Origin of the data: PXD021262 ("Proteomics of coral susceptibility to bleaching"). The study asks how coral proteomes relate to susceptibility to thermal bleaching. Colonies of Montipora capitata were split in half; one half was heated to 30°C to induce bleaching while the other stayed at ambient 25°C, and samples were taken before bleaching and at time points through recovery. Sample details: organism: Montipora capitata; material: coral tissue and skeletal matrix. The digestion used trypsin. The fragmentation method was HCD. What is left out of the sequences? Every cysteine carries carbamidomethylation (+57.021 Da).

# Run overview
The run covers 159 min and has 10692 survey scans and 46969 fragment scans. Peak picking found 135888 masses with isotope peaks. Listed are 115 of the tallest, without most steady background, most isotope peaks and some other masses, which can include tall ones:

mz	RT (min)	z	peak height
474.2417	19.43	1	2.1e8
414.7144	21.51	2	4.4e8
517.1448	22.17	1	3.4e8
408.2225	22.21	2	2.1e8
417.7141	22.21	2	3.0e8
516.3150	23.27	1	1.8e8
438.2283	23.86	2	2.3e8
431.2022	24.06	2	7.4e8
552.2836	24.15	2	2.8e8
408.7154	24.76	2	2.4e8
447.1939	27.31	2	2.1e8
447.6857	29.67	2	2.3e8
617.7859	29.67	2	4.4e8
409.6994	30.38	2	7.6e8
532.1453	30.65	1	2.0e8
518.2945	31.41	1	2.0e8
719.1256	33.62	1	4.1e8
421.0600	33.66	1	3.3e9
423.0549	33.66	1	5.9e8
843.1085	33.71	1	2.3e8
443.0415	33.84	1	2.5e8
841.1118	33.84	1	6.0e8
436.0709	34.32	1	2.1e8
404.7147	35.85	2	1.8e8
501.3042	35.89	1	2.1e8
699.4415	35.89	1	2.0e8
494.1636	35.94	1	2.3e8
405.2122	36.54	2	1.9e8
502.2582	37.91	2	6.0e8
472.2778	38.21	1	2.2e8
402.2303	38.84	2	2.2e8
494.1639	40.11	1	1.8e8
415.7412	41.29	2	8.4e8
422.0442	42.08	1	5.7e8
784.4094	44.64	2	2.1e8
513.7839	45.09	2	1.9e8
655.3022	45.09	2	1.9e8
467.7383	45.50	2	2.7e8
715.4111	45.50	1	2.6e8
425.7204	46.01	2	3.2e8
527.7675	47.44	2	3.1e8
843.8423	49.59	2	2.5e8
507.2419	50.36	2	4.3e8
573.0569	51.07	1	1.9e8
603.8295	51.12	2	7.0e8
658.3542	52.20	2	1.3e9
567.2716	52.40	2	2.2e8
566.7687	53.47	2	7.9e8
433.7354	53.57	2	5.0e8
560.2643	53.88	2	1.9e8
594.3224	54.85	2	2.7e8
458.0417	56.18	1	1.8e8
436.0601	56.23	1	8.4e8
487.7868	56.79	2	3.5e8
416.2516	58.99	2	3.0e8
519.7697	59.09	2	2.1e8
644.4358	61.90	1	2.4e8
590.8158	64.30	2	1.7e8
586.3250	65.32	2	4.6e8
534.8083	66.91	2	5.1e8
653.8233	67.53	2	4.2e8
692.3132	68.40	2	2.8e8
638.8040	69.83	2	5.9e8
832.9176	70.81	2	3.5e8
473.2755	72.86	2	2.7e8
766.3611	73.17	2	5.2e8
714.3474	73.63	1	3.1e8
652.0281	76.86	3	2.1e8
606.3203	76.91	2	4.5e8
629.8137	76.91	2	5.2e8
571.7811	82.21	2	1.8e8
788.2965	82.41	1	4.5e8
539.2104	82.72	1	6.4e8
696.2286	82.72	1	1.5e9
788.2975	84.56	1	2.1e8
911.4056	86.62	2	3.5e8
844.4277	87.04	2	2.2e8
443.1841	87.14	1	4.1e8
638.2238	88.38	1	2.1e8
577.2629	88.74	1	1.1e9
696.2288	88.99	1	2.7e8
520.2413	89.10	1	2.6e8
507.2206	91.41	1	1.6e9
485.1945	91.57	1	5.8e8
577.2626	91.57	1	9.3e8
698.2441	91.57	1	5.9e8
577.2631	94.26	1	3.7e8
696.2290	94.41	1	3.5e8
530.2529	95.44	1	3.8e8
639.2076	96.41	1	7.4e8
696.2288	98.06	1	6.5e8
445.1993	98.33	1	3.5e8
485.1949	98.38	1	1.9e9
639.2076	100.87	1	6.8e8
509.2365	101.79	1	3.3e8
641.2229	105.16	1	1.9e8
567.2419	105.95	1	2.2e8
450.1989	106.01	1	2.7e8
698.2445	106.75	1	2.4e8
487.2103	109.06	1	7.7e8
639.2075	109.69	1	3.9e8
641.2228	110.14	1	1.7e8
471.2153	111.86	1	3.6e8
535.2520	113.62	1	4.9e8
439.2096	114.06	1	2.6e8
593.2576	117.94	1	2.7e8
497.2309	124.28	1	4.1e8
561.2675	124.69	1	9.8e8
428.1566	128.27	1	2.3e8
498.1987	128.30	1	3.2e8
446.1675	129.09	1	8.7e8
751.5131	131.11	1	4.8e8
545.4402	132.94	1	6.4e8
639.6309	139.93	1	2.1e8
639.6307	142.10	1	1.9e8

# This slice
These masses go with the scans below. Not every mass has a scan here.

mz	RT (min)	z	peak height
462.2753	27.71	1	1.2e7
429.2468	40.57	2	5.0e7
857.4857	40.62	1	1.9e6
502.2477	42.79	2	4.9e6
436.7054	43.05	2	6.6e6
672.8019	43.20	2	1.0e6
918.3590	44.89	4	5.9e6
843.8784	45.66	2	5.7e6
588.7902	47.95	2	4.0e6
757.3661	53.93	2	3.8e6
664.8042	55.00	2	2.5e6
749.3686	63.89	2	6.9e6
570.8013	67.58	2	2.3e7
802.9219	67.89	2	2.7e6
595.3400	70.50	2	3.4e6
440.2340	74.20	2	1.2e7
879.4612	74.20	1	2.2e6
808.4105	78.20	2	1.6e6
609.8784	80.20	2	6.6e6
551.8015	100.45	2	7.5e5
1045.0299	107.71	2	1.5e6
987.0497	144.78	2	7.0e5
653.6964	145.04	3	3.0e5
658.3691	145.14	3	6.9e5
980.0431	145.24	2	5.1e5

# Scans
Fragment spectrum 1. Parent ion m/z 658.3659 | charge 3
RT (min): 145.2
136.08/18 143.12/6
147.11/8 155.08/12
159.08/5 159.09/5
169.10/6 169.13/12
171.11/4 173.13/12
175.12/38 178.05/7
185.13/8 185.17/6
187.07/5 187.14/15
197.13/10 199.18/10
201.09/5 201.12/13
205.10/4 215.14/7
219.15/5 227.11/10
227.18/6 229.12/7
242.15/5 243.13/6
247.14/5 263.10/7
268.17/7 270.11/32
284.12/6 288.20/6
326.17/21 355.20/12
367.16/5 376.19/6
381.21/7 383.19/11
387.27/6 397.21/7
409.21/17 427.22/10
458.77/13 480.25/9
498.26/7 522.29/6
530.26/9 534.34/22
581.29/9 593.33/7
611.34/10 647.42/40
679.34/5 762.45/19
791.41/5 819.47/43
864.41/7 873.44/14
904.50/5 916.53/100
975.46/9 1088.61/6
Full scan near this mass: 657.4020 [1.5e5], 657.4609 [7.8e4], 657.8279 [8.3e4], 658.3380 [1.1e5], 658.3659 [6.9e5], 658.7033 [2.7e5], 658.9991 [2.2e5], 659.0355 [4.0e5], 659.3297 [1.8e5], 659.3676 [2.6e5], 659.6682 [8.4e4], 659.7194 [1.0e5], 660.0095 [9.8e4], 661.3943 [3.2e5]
Fragment assignments:
y1	175.12
y2	288.20
y3	387.27
y4	534.34
y5	647.42
y6	762.45
y7	819.47
y8	916.53
y8 2+	458.77
b2	169.10
b3	268.17
b5	498.26
b6	611.34
b8	873.44
b5-H2O	480.25
b6-H2O	593.33
PG internal	155.08
DA-CO internal	159.08
PV-CO internal	169.13
SI-CO internal	173.13
AL internal	185.13
DA internal	187.07
PV internal	197.13
SI internal	201.12
VE[Methyl]-CO internal	215.14
FV-CO internal	219.15
DI internal	229.12
VE[Methyl] internal	243.13
FV internal	247.14
FD internal	263.10
PGD internal	270.11
IFD internal	376.19
LPGD internal	383.19
DALP internal	397.21
PVE[Methyl]S internal	427.22
PGDIF internal	530.26
First choice: APVE[Methyl]SIFDALPGDIFVLR (leaning, 75%)

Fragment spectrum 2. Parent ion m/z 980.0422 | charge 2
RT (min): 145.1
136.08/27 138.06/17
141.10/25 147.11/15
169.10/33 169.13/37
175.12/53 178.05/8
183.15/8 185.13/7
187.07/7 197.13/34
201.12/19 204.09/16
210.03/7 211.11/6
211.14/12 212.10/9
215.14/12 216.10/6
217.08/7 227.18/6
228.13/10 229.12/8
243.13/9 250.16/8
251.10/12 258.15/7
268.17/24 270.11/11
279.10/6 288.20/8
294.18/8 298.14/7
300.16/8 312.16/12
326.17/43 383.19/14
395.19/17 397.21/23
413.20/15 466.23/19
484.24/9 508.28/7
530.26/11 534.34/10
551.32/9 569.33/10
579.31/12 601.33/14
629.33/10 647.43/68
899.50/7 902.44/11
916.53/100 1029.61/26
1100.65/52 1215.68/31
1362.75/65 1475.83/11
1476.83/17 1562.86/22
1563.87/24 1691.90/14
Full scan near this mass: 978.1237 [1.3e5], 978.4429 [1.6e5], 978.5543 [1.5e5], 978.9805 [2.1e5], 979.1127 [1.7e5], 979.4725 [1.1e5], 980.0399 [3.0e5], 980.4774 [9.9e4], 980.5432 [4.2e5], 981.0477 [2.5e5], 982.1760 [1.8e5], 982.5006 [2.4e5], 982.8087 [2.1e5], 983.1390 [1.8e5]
Fragment assignments:
y1	175.12
y2	288.20
y4	534.34
y5	647.43
y8	916.53
y9	1029.61
y10	1100.65
y11	1215.68
y12	1362.75
y13	1475.83
y14	1562.86
y15	1691.90
b2	169.10
b3	268.17
b4	397.21
b5	484.24
y8-NH3	899.50
b3-H2O	250.16
b5-H2O	466.23
b6-H2O	579.31
a2	141.10
PV-CO internal	169.13
LP-CO internal	183.15
AL internal	185.13
DA internal	187.07
PV internal	197.13
SI internal	201.12
VE-H2O internal	211.11
LP internal	211.14
ES internal	217.08
VE internal	229.12
PGD internal	270.11
DAL internal	300.16
PVE internal	326.17
LPGD internal	383.19
PVES internal	413.20
PGDIF internal	530.26
PGDIFV internal	629.33
y13 13C	1476.83
y14 13C	1563.87
First choice: APVESIFDALPGDIFVLR (fairly confident, 90%)

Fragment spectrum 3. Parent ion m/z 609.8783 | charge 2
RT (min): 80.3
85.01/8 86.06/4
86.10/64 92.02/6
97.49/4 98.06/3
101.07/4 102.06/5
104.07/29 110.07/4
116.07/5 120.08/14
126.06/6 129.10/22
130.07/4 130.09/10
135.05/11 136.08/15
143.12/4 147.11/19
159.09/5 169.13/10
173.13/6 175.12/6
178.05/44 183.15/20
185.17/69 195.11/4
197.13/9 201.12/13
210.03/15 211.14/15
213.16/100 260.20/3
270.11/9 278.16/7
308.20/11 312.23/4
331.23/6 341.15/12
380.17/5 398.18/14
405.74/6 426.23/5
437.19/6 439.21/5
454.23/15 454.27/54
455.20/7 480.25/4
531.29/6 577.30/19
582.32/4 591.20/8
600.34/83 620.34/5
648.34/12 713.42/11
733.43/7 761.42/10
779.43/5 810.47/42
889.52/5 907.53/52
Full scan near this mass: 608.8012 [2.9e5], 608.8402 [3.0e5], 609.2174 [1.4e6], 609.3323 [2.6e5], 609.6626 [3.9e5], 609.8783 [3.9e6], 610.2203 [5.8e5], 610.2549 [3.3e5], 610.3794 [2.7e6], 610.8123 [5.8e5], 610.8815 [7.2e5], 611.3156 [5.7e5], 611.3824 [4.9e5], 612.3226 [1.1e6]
Fragment assignments:
y1	147.11
y2	260.20
y3	331.23
y6	600.34
y7	713.42
y8	810.47
y8 2+	405.74
y9	907.53
y9 2+	454.27
b2	213.16
b3	312.23
y1-H2O	129.10
y1-NH3	130.09
y6-H2O	582.32
y9-H2O	889.52
a2	185.17
VP-CO internal	169.13
PL-CO internal	183.15
PP internal	195.11
VP internal	197.13
PL internal	211.14
PGD internal	270.11
PPL internal	308.20
PGDA internal	341.15
PGDAL internal	454.23
PLPGD internal	480.25
PPLPGD internal	577.30
immonium L/I	86.10
First choice: IVVPPLPGDALK (confident, 99%)

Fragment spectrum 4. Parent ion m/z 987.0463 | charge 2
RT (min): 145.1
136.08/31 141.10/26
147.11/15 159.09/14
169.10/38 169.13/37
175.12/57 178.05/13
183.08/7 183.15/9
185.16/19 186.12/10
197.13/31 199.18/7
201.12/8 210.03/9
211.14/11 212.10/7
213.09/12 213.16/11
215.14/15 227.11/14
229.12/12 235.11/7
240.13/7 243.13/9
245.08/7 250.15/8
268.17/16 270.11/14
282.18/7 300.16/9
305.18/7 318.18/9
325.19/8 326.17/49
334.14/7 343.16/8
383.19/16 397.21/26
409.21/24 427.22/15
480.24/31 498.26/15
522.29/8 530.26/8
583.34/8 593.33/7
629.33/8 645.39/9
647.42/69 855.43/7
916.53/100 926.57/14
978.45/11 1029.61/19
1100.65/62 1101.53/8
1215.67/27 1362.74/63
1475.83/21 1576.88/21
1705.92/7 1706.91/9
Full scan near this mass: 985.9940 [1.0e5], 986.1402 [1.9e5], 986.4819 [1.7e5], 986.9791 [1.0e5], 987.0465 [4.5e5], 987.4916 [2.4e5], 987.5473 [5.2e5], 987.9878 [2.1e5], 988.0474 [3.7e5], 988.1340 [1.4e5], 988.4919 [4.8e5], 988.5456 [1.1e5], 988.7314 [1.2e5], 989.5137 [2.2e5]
Fragment assignments: none
First choice: unknown

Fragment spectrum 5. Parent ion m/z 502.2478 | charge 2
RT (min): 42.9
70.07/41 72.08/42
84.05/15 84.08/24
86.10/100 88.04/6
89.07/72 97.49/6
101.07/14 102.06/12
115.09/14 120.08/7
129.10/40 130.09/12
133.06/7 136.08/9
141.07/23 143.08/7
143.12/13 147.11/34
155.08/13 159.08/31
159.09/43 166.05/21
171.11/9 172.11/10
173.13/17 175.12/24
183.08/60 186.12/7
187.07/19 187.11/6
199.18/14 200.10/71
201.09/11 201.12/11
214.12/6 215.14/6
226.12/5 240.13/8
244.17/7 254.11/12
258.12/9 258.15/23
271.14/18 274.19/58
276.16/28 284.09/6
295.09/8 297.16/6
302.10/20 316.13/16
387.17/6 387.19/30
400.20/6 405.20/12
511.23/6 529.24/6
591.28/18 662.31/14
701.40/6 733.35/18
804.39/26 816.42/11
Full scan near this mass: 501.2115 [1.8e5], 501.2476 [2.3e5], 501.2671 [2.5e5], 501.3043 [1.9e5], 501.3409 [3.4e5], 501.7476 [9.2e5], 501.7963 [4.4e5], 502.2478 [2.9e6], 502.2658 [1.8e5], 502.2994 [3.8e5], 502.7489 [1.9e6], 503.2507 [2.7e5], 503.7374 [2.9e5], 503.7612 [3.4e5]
Fragment assignments:
y1	147.11
y2	276.16
y3	405.20
y4	591.28
y5	662.31
y6	733.35
y7	804.39
b2	200.10
b3	271.14
y1-H2O	129.10
y1-NH3	130.09
y2-H2O	258.15
y3-H2O	387.19
b2-NH3	183.08
b3-NH3	254.11
a2	172.11
AAA internal	214.12
AWE internal	387.17
AAAW internal	400.20
immonium E-H2O	84.05
immonium K-NH3	84.08
immonium Q	101.07
immonium E	102.06
immonium W	159.09
First choice: AQAAAWEEK (confident, 99%)

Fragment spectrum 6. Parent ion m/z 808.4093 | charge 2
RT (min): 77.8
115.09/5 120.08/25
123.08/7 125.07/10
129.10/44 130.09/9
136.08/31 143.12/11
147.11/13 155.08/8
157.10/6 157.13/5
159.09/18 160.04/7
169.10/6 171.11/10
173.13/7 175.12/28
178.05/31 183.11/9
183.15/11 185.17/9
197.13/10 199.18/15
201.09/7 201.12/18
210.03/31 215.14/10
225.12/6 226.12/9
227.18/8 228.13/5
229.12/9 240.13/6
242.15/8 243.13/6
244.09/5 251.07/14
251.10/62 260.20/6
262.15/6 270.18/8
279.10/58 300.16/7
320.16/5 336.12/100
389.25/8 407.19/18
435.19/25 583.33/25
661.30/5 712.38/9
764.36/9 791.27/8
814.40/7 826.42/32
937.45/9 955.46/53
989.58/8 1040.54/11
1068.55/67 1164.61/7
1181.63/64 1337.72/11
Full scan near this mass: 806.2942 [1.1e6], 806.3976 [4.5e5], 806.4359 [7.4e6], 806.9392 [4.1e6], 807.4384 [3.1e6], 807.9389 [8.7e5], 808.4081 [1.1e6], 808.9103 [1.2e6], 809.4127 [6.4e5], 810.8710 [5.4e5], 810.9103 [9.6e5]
Fragment assignments:
y1	175.12
y3	389.25
y5	583.33
y6	712.38
y7	826.42
y8	955.46
y9	1068.55
y10	1181.63
y12	1337.72
b2	279.10
b3	336.12
b4	435.19
y8-H2O	937.45
y10-NH3	1164.61
a2	251.10
a4	407.19
GV-CO internal	129.10
GV internal	157.10
TL-H2O internal	197.13
LL-CO internal	199.18
TL internal	215.14
LE-H2O internal	225.12
LL internal	227.18
LE internal	243.13
EN internal	244.09
GVL internal	270.18
YGV internal	320.16
immonium Y	136.08
First choice: DYGVLLENEGHTLR (confident, 99%)

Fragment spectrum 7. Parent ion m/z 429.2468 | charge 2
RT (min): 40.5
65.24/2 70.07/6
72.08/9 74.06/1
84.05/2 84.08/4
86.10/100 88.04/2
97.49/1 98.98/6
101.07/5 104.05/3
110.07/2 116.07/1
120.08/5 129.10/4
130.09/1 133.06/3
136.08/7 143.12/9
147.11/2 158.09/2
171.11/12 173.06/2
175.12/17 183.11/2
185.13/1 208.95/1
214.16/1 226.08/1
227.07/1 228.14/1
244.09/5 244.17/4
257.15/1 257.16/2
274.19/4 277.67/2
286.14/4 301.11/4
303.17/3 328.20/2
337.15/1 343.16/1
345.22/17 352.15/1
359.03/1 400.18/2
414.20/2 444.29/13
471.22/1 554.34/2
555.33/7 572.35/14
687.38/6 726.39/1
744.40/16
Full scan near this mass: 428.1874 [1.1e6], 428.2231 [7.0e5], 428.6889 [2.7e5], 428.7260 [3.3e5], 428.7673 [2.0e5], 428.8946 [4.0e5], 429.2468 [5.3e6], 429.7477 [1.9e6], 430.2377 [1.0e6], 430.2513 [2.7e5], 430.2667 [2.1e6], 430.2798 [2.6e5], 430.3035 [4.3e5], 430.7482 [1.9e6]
Fragment assignments:
y1	175.12
y3	345.22
y4	444.29
y5	572.35
y6	687.38
y7	744.40
b2	171.11
b3	286.14
b4	414.20
y1-NH3	158.09
y3-NH3	328.20
y5-NH3	555.33
y7-H2O	726.39
a2	143.12
GD internal	173.06
QV internal	228.14
DQ internal	244.09
GDQ internal	301.11
DQV internal	343.16
GDQV internal	400.18
immonium V	72.08
immonium Q-NH3	84.05
immonium L/I	86.10
immonium D	88.04
immonium Q	101.07
First choice: LGDQVGIR (confident, 99%)

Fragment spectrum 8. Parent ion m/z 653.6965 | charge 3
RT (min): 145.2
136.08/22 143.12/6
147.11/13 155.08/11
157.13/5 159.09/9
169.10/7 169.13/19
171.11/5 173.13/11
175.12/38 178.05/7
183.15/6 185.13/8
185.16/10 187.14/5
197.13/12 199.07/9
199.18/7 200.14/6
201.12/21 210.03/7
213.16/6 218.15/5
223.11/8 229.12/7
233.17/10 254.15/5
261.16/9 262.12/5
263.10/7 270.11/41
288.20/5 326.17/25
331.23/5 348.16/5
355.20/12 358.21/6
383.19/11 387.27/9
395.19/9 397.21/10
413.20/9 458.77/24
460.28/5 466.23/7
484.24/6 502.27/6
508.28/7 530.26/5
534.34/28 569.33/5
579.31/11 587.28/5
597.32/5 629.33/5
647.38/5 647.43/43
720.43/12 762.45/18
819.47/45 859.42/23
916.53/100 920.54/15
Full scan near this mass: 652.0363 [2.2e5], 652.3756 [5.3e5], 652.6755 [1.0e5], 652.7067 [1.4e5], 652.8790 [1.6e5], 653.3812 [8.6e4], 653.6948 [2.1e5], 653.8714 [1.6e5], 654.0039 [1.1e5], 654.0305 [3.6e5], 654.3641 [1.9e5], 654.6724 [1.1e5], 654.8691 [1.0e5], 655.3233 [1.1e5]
Same neutral mass as scan 2, at another charge and at about the same time. Shared peaks include that scan's b2, b4, b5, y1, y2, y4, y5 and y8.
Fragment assignments:
y1	175.12
y2	288.20
y3	387.27
y4	534.34
y5	647.43
y6	762.45
y7	819.47
y8	916.53
y8 2+	458.77
b2	169.10
b4	397.21
b5	484.24
b6	597.32
b8	859.42
b5-H2O	466.23
b6-H2O	579.31
a6	569.33
PG internal	155.08
AL-CO internal	157.13
PV-CO internal	169.13
SI-CO internal	173.13
AL internal	185.13
VL-CO internal	185.16
PV internal	197.13
SI internal	201.12
VL internal	213.16
VE internal	229.12
IF-CO internal	233.17
IF internal	261.16
FD internal	263.10
PGD internal	270.11
PVE internal	326.17
LPGD internal	383.19
PVES internal	413.20
PGDIF internal	530.26
PGDIFV internal	629.33
First choice: APVESIFDALPGDIFVLR (fairly confident, 90%)

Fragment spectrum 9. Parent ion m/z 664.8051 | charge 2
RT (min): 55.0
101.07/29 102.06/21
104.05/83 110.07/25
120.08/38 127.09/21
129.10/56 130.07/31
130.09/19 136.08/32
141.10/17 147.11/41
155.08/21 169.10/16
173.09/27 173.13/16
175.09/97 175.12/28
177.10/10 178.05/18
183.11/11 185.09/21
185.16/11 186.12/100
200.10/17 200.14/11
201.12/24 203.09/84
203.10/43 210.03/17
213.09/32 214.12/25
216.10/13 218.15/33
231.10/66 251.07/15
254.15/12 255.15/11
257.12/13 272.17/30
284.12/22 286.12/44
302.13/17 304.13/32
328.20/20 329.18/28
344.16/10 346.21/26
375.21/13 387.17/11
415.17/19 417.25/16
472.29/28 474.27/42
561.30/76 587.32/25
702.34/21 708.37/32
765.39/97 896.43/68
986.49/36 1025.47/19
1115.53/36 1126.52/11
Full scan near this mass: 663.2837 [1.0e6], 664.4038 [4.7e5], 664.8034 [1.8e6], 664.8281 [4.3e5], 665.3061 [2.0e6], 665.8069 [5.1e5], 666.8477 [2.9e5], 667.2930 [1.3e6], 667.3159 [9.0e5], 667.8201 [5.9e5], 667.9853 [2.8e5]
Fragment assignments:
y1	147.11
y2	218.15
y3	346.21
y4	417.25
y5	474.27
y6	561.30
y7	708.37
y8	765.39
y9	896.43
y10	1025.47
y11	1126.52
b2	203.09
b3	304.13
y1-H2O	129.10
y1-NH3	130.09
y2-H2O	200.14
y2-NH3	201.12
y3-H2O	328.20
y3-NH3	329.18
b3-H2O	286.12
b4-H2O	415.17
a2	175.09
AT-H2O internal	155.08
AT internal	173.09
AQ internal	200.10
TE-CO internal	203.10
TE-H2O internal	213.09
SGA internal	216.10
TE internal	231.10
GAQ internal	257.12
ATE-H2O internal	284.12
ATE internal	302.13
SGAQ internal	344.16
immonium Q	101.07
immonium E	102.06
immonium M	104.05
immonium F	120.08
First choice: MATEMGFSGAQAK (confident, 99%)

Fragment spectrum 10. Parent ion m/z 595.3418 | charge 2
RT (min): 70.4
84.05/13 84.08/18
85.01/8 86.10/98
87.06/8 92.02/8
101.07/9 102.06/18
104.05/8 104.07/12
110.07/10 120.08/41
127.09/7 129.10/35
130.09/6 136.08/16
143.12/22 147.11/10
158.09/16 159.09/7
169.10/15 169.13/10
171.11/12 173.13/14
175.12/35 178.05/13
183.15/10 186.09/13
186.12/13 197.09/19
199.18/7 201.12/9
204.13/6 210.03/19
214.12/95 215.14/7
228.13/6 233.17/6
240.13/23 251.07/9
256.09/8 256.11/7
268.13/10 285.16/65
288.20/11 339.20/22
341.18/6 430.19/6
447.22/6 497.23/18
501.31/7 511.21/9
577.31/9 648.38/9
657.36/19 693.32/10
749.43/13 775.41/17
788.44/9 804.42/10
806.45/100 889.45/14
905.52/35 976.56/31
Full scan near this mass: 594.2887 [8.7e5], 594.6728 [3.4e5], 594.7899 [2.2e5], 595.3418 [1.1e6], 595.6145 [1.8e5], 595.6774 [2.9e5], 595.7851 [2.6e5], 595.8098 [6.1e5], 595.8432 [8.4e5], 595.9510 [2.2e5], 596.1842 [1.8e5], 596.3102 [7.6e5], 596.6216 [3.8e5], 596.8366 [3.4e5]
Fragment assignments:
y1	175.12
y2	288.20
y4	501.31
y5	648.38
y6	749.43
y7	806.45
y8	905.52
y9	976.56
b2	214.12
b3	285.16
y1-NH3	158.09
y7-H2O	788.44
b2-NH3	197.09
b3-NH3	268.13
a2	186.12
AV-CO internal	143.12
AV internal	171.11
NA internal	186.09
AVG internal	228.13
immonium L/I	86.10
immonium N	87.06
immonium F	120.08
First choice: VNAVGTFNVIR (confident, 99%)

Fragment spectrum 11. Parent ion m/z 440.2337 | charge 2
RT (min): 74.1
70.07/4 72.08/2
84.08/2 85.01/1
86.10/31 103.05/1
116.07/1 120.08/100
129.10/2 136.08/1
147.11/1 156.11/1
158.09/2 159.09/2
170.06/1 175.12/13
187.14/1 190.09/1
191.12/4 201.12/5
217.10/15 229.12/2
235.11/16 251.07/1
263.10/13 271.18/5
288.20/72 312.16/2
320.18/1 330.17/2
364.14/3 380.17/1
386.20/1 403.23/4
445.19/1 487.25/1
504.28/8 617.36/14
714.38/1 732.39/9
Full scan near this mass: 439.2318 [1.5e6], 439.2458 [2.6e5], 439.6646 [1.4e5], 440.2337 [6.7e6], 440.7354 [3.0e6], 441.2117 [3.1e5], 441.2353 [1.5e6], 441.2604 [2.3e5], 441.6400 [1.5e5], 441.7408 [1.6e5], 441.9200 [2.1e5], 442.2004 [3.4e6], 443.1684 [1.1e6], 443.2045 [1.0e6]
Fragment assignments:
y1	175.12
y2	288.20
y3	403.23
y4	504.28
y5	617.36
y6	732.39
b2	263.10
y1-NH3	158.09
y2-NH3	271.18
y3-NH3	386.20
y4-NH3	487.25
y6-H2O	714.38
a2	235.11
DL-CO internal	201.12
DL internal	229.12
DLT-H2O internal	312.16
DLT internal	330.17
DLTD internal	445.19
immonium L/I	86.10
immonium F	120.08
First choice: FDLTDIR (confident, 99%)

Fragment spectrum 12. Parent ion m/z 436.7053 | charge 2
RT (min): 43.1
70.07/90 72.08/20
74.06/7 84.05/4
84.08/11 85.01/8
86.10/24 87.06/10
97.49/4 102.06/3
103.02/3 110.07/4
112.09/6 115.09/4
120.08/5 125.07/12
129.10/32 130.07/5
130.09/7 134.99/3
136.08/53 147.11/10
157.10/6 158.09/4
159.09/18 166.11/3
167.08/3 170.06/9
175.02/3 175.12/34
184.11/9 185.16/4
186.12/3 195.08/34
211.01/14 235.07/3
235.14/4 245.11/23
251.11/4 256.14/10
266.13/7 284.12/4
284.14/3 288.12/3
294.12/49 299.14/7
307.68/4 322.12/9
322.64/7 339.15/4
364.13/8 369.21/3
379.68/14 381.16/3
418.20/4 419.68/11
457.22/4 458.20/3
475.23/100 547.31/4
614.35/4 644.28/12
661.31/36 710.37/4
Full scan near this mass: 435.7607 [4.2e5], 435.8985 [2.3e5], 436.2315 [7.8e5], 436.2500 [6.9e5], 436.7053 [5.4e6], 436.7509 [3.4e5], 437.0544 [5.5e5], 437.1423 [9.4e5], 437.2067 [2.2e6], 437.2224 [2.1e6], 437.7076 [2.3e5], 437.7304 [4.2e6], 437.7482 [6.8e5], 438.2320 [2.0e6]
Fragment assignments:
y1	175.12
y3	418.20
y4	475.23
y5	661.31
y6 2+	379.68
y1-NH3	158.09
y4-H2O	457.22
y4-NH3	458.20
y5-NH3	644.28
y5-NH3 2+	322.64
b2-NH3	195.08
b3-NH3	381.16
a1	87.06
a2	184.11
PW-CO internal	256.14
PW internal	284.14
immonium P	70.07
immonium E-H2O	84.05
immonium E	102.06
immonium R-NH3	112.09
immonium W	159.09
First choice: NPWGNER (confident, 99%)

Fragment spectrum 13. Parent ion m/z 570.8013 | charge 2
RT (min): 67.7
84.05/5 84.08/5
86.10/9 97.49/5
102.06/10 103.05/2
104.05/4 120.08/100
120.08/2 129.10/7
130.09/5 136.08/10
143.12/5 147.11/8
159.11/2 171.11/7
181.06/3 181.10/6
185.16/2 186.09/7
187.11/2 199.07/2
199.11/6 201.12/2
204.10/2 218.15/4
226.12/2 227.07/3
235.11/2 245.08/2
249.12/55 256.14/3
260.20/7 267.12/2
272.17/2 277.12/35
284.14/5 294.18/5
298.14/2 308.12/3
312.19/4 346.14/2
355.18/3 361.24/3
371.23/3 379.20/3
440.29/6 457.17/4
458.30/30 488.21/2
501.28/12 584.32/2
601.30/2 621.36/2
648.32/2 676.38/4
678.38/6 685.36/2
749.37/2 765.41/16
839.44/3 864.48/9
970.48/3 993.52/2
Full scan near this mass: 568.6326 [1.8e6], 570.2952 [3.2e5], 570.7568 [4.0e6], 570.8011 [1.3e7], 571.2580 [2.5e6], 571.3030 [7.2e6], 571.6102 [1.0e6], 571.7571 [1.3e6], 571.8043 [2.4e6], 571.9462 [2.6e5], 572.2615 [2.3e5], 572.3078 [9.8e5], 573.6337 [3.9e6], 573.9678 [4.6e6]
Fragment assignments: none
First choice: no reliable match

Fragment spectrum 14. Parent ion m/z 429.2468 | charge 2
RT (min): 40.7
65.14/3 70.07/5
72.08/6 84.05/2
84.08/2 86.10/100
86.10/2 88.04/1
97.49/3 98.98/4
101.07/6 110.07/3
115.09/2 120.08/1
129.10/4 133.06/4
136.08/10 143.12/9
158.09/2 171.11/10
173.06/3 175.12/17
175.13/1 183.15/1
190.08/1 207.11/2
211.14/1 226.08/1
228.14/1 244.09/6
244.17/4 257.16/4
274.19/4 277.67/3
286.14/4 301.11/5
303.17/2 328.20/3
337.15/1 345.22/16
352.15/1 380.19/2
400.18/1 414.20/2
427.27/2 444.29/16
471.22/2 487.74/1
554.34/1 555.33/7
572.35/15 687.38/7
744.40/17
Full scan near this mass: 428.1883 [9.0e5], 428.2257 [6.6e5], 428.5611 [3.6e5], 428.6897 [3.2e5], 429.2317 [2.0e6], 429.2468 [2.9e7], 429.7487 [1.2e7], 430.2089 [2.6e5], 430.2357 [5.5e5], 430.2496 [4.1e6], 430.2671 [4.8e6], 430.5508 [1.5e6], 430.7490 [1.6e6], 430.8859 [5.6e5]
The same precursor as scan 7 and at about the same time. Recurring here: scan 7's b3, b4, y1, y3, y4, y5, y6 and y7.
Fragment assignments:
y1	175.12
y3	345.22
y4	444.29
y5	572.35
y6	687.38
y7	744.40
b2	171.11
b3	286.14
b4	414.20
y1-NH3	158.09
y3-NH3	328.20
y4-NH3	427.27
y5-NH3	555.33
a2	143.12
GD internal	173.06
QV internal	228.14
DQ internal	244.09
GDQ internal	301.11
GDQV internal	400.18
immonium V	72.08
immonium Q-NH3	84.05
immonium L/I	86.10
immonium D	88.04
immonium Q	101.07
First choice: LGDQVGIR (confident, 99%)

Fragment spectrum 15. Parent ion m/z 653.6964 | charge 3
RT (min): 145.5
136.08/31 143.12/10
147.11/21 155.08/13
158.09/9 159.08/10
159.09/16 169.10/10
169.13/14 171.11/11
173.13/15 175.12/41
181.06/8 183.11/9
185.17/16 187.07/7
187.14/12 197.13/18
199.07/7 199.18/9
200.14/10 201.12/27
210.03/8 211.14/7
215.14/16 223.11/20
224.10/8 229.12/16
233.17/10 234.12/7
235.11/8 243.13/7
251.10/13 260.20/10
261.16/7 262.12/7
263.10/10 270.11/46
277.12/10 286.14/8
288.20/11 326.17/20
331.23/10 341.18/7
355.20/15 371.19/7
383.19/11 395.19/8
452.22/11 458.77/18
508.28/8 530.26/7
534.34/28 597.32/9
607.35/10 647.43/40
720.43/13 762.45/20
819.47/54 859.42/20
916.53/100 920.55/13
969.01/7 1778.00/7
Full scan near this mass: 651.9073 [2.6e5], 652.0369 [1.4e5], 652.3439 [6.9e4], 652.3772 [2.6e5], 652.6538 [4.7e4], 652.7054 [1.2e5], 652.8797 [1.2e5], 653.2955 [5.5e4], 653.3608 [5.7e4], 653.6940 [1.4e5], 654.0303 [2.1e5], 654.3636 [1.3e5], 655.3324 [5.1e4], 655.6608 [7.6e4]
The same precursor as scan 8 and at about the same time. Recurring here: scan 8's y1, y2, y4, y5, y6, y7, y8 and y8 2+.
Fragment assignments:
y1	175.12
y2	288.20
y4	534.34
y5	647.43
y6	762.45
y7	819.47
y8	916.53
y8 2+	458.77
b2	169.10
b6	597.32
b8	859.42
y1-NH3	158.09
PGD internal	270.11
GDI internal	286.14
PVE internal	326.17
LPGD internal	383.19
PGDIF internal	530.26
First choice: APVESIFDALPGDIFVLR (fairly confident, 90%)

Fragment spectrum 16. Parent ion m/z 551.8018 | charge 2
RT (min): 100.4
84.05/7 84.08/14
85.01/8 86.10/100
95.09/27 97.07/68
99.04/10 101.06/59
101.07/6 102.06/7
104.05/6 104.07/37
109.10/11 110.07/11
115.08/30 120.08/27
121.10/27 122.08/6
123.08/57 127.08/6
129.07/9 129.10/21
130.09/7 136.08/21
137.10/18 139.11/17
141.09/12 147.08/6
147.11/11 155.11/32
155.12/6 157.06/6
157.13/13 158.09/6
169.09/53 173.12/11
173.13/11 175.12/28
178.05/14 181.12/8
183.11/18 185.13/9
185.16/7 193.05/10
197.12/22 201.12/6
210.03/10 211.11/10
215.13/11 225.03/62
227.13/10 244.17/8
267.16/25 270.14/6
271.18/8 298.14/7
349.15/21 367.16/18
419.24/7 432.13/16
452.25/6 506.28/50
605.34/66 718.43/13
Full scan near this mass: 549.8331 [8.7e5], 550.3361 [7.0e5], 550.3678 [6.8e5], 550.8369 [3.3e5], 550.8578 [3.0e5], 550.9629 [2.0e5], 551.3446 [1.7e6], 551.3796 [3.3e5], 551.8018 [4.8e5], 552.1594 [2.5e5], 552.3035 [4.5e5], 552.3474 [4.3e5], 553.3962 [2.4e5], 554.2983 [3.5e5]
Fragment assignments:
y1	175.12
y3	419.24
y4	506.28
y5	605.34
y6	718.43
b2	211.11
b3	298.14
y1-NH3	158.09
y2-NH3	271.18
b4-H2O	367.16
a1	84.05
a2	183.11
a3	270.14
immonium L/I	86.10
immonium Q	101.07
immonium M	104.05
First choice: [Gln->pyro-Glu]-QVSSIVSMLR (confident, 99%)

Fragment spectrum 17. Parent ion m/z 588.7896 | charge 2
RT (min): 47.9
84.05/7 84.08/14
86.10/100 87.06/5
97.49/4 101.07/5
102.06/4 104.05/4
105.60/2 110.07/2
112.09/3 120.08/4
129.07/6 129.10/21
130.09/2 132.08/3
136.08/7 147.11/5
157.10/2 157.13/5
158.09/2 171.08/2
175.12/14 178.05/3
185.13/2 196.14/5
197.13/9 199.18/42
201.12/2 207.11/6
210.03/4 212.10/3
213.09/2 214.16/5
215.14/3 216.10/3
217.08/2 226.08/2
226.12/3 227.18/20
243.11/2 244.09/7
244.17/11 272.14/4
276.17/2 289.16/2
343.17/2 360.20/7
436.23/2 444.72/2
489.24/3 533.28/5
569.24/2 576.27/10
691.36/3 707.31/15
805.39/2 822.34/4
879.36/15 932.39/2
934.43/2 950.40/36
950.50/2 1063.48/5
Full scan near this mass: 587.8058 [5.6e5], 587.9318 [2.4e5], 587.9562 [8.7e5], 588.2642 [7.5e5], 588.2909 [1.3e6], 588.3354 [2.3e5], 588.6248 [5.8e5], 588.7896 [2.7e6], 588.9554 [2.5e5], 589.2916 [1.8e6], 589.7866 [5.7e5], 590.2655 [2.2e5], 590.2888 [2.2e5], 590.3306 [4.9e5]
Fragment assignments:
y1	175.12
y2	289.16
y3	360.20
y4	489.24
y5	576.27
y6	707.31
y7	822.34
y8	879.36
y9	950.40
y10	1063.48
b2	227.18
y1-NH3	158.09
y2-NH3	272.14
y3-NH3	343.17
y9-H2O	932.39
a2	199.18
AG-CO internal	101.07
AG internal	129.07
LA-CO internal	157.13
LA internal	185.13
SE internal	217.08
AGD internal	244.09
immonium E-H2O	84.05
immonium L/I	86.10
immonium N	87.06
immonium E	102.06
immonium M	104.05
immonium R-NH3	112.09
First choice: ILAGDMSEANR (confident, 99%)

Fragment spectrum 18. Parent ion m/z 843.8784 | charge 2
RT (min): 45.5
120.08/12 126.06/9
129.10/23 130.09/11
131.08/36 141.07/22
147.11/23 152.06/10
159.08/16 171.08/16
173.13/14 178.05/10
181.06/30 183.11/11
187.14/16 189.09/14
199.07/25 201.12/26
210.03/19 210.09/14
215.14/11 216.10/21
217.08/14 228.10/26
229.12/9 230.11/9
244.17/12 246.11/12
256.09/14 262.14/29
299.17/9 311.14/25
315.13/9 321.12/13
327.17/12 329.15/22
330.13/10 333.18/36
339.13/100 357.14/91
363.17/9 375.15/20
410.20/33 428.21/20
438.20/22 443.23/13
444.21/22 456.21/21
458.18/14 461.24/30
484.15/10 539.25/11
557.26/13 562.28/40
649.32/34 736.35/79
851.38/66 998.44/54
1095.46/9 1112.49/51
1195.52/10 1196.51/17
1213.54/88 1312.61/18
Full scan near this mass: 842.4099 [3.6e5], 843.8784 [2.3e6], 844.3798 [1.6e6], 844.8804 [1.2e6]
Fragment assignments:
y1	147.11
y2	262.14
y3	333.18
y4	461.24
y5	562.28
y6	649.32
y7	736.35
y8	851.38
y9	998.44
y10	1112.49
y11	1213.54
y12	1312.61
b2	217.08
b4	375.15
y1-H2O	129.10
y1-NH3	130.09
y4-H2O	443.23
y4-NH3	444.21
y10-NH3	1095.46
y11-H2O	1195.52
y11-NH3	1196.51
b2-H2O	199.07
b3-H2O	256.09
b4-H2O	357.14
b5-H2O	456.21
b6-H2O	557.26
a2	189.09
a3	246.11
GT-CO internal	131.08
GT-H2O internal	141.07
GT internal	159.08
TV-CO internal	173.13
TV-H2O internal	183.11
TV internal	201.12
TN internal	216.10
TQ internal	230.11
QAD internal	315.13
TNF internal	363.17
immonium F	120.08
First choice: ESGTVTNFDSSTQADK (confident, 99%)

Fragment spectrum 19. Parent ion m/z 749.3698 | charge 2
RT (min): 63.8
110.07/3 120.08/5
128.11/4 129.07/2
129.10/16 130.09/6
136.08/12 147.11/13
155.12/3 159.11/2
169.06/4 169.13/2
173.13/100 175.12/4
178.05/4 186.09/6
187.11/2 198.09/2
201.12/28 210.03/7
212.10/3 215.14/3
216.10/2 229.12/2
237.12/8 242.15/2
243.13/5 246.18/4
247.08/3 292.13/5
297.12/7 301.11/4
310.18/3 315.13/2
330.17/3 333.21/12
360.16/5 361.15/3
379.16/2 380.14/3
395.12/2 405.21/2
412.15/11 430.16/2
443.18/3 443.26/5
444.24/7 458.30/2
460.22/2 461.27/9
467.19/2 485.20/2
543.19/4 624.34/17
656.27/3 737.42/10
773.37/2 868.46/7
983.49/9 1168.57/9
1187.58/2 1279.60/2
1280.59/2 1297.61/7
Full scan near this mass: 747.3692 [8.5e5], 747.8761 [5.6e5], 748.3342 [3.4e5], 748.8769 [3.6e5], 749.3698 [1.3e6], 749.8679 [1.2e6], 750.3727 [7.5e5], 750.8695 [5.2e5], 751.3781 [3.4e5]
Fragment assignments:
y1	147.11
y2	246.18
y3	333.21
y4	461.27
y5	624.34
y6	737.42
y7	868.46
y8	983.49
y10	1168.57
y11	1297.61
b2	201.12
b3	330.17
y1-H2O	129.10
y1-NH3	130.09
y4-H2O	443.26
y4-NH3	444.24
y11-H2O	1279.60
y11-NH3	1280.59
a2	173.13
SV-CO internal	159.11
GQ internal	186.09
SV internal	187.11
QS-H2O internal	198.09
QS internal	216.10
VE internal	229.12
DM internal	247.08
YQ internal	292.13
EGQ-H2O internal	297.12
GQD internal	301.11
EGQ internal	315.13
DML internal	360.16
YQS-H2O internal	361.15
YQS internal	379.16
LYQ internal	405.21
EGQD internal	430.16
immonium Y	136.08
First choice: TVEGQDMLYQSVK (confident, 99%)

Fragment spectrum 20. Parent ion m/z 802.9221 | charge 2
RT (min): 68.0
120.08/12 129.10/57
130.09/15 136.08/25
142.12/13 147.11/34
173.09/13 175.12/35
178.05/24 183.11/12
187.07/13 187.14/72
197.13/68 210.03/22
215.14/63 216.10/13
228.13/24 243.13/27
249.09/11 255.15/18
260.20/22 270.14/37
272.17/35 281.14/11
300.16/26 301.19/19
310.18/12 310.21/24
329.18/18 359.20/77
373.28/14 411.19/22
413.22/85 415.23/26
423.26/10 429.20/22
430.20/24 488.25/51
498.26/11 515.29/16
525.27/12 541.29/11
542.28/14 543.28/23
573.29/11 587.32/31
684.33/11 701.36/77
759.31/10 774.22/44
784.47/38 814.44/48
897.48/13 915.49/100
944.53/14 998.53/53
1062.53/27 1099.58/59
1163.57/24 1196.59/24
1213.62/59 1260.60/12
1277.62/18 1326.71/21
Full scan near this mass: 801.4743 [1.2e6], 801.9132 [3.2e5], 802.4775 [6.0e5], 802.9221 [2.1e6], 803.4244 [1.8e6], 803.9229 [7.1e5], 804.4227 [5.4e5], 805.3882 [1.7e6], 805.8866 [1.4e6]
Fragment assignments:
y1	175.12
y2	272.17
y3	359.20
y4	488.25
y5	587.32
y6	701.36
y7	814.44
y8	915.49
y9	1062.53
y10	1163.57
y11	1277.62
b2	215.14
y2-NH3	255.15
y6-NH3	684.33
y8-H2O	897.48
y9-CH4SO	998.53
y10-H2O 2+	573.29
y11-CH4SO	1213.62
y11-NH3	1260.60
y12-CH4SO	1326.71
b2-H2O	197.13
b3-H2O	310.21
b10-H2O	1099.58
a2	187.14
NT internal	216.10
LN internal	228.13
TM[Oxidation] internal	249.09
TLN internal	329.18
First choice: ITLNTM[Oxidation]TLNVESPR (confident, 99%)

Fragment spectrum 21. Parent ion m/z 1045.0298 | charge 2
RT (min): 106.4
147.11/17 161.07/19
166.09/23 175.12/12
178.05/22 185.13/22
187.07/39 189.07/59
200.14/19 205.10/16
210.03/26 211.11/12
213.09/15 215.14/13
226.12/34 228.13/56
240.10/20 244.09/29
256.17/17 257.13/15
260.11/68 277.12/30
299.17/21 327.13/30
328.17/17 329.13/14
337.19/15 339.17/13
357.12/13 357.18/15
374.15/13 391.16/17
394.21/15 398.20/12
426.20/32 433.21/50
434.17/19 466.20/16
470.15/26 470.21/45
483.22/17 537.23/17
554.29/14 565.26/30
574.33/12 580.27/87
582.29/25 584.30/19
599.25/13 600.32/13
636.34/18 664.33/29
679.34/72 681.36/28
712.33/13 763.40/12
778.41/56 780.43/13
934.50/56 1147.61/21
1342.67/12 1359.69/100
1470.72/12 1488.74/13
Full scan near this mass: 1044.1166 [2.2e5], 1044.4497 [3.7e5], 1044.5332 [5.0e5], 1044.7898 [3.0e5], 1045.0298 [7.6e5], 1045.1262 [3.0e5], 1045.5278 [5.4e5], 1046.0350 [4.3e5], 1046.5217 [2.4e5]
Fragment assignments: none
First choice: unknown
Some peaks fit a peptide that may have been co-isolated: GMALNLEPDNVGVVVFGNDK/2 at m/z 1044.53, with y1 147.11, b2 189.07, b3 260.11, y4 433.21, y5 580.27, b6 600.32, y6 679.34, y7 778.41, y9 934.50, y11 1147.61, y13 1359.69, y14 1488.74

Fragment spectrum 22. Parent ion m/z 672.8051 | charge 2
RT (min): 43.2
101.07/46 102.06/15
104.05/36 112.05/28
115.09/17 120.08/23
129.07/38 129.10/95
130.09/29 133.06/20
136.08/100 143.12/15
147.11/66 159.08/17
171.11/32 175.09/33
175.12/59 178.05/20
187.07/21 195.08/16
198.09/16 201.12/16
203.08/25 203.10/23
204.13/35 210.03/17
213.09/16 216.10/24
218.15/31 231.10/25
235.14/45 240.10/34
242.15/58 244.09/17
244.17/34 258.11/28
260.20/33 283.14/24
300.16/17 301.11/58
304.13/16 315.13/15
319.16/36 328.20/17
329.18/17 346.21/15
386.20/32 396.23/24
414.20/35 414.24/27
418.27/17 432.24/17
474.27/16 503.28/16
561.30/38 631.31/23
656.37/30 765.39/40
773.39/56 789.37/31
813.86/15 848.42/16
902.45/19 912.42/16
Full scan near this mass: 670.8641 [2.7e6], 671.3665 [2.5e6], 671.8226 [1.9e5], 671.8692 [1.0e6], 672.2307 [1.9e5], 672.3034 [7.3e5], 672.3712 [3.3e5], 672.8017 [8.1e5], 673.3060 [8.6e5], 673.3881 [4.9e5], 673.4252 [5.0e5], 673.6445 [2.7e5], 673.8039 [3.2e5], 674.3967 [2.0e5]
Compared with scan 9, the neutral mass is about 16.00 Da heavier. The peaks in common include that scan's b2, b3, y1, y2, y3, y5, y6 and y8. Moved by the same mass: scan 9's y9 to 912.42.
Fragment assignments:
y1	147.11
y2	218.15
y3	346.21
y5	474.27
y6	561.30
y8	765.39
y9	912.42
b2	203.08
b3	304.13
y1-H2O	129.10
y1-NH3	130.09
y2-NH3	201.12
y3-H2O	328.20
y3-NH3	329.18
y9-CH4SO	848.42
a2	175.09
SGA-H2O internal	198.09
SGA internal	216.10
immonium Q	101.07
immonium E	102.06
immonium M	104.05
immonium F	120.08
First choice: MATEM[Oxidation]GFSGAQAK (confident, 99%)

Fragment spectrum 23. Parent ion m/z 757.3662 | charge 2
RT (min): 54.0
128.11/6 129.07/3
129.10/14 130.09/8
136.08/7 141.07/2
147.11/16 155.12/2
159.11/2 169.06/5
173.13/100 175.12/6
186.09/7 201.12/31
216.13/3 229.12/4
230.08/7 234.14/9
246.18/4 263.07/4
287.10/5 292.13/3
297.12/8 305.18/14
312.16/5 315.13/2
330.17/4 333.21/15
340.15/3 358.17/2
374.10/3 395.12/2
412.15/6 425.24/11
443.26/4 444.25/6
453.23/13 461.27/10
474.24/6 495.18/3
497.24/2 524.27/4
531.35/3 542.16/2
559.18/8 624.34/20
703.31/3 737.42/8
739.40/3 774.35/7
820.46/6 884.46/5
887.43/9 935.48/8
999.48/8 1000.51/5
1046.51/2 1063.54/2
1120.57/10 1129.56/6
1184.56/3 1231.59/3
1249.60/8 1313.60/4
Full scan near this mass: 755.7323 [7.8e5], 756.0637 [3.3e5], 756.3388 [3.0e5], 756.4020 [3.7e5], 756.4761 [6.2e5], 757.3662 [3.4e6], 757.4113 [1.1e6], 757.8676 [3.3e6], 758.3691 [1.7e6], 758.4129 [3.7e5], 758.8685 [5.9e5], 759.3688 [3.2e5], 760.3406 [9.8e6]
Against scan 19, the neutral mass is about 15.99 Da heavier. Recurring here: scan 19's b2, b3, y1, y2, y3, y4, y5 and y6. Shifted by that mass: scan 19's y7 to 884.46, y8 to 999.48, y10 to 1184.56, y11 to 1313.60.
Fragment assignments:
y1	147.11
y2	246.18
y3	333.21
y4	461.27
y5	624.34
y6	737.42
y7	884.46
y8	999.48
y10	1184.56
y11	1313.60
b2	201.12
b3	330.17
y1-H2O	129.10
y1-NH3	130.09
y4-H2O	443.26
y4-NH3	444.25
y7-CH4SO	820.46
y8-CH4SO	935.48
y9-CH4SO	1063.54
y10-CH4SO	1120.57
y11-CH4SO	1249.60
b3-H2O	312.16
b5-H2O	497.24
a2	173.13
GQ internal	186.09
VE internal	229.12
DM[Oxidation] internal	263.07
YQ internal	292.13
EGQ-H2O internal	297.12
EGQ internal	315.13
immonium Y	136.08
First choice: TVEGQDM[Oxidation]LYQSVK (confident, 99%)
Likely interfering peptide: NDGVEIIANDQGNR/2 at m/z 757.86, with y1 175.12, b2 230.08, b3 287.10, y4 474.24, y6 703.31, y7 774.35, y8 887.43, y10 1129.56

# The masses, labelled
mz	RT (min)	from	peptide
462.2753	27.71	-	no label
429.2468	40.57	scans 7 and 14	LGDQVGIR
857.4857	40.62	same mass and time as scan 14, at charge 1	LGDQVGIR
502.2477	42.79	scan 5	AQAAAWEEK
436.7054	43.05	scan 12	NPWGNER
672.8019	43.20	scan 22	MATEM[Oxidation]GFSGAQAK
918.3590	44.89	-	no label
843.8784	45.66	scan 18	ESGTVTNFDSSTQADK
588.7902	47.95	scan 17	ILAGDMSEANR
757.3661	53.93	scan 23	TVEGQDM[Oxidation]LYQSVK
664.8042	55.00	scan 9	MATEMGFSGAQAK
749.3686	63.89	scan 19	TVEGQDMLYQSVK
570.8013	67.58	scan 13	no label
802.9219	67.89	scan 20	ITLNTM[Oxidation]TLNVESPR
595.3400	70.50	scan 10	VNAVGTFNVIR
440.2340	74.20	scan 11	FDLTDIR
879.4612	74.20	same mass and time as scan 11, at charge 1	FDLTDIR
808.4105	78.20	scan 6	DYGVLLENEGHTLR
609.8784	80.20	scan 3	IVVPPLPGDALK
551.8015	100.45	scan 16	[Gln->pyro-Glu]-QVSSIVSMLR
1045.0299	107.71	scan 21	no label
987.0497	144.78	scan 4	no label
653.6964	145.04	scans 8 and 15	APVESIFDALPGDIFVLR
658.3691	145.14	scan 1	APVE[Methyl]SIFDALPGDIFVLR (uncertain)
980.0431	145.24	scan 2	APVESIFDALPGDIFVLR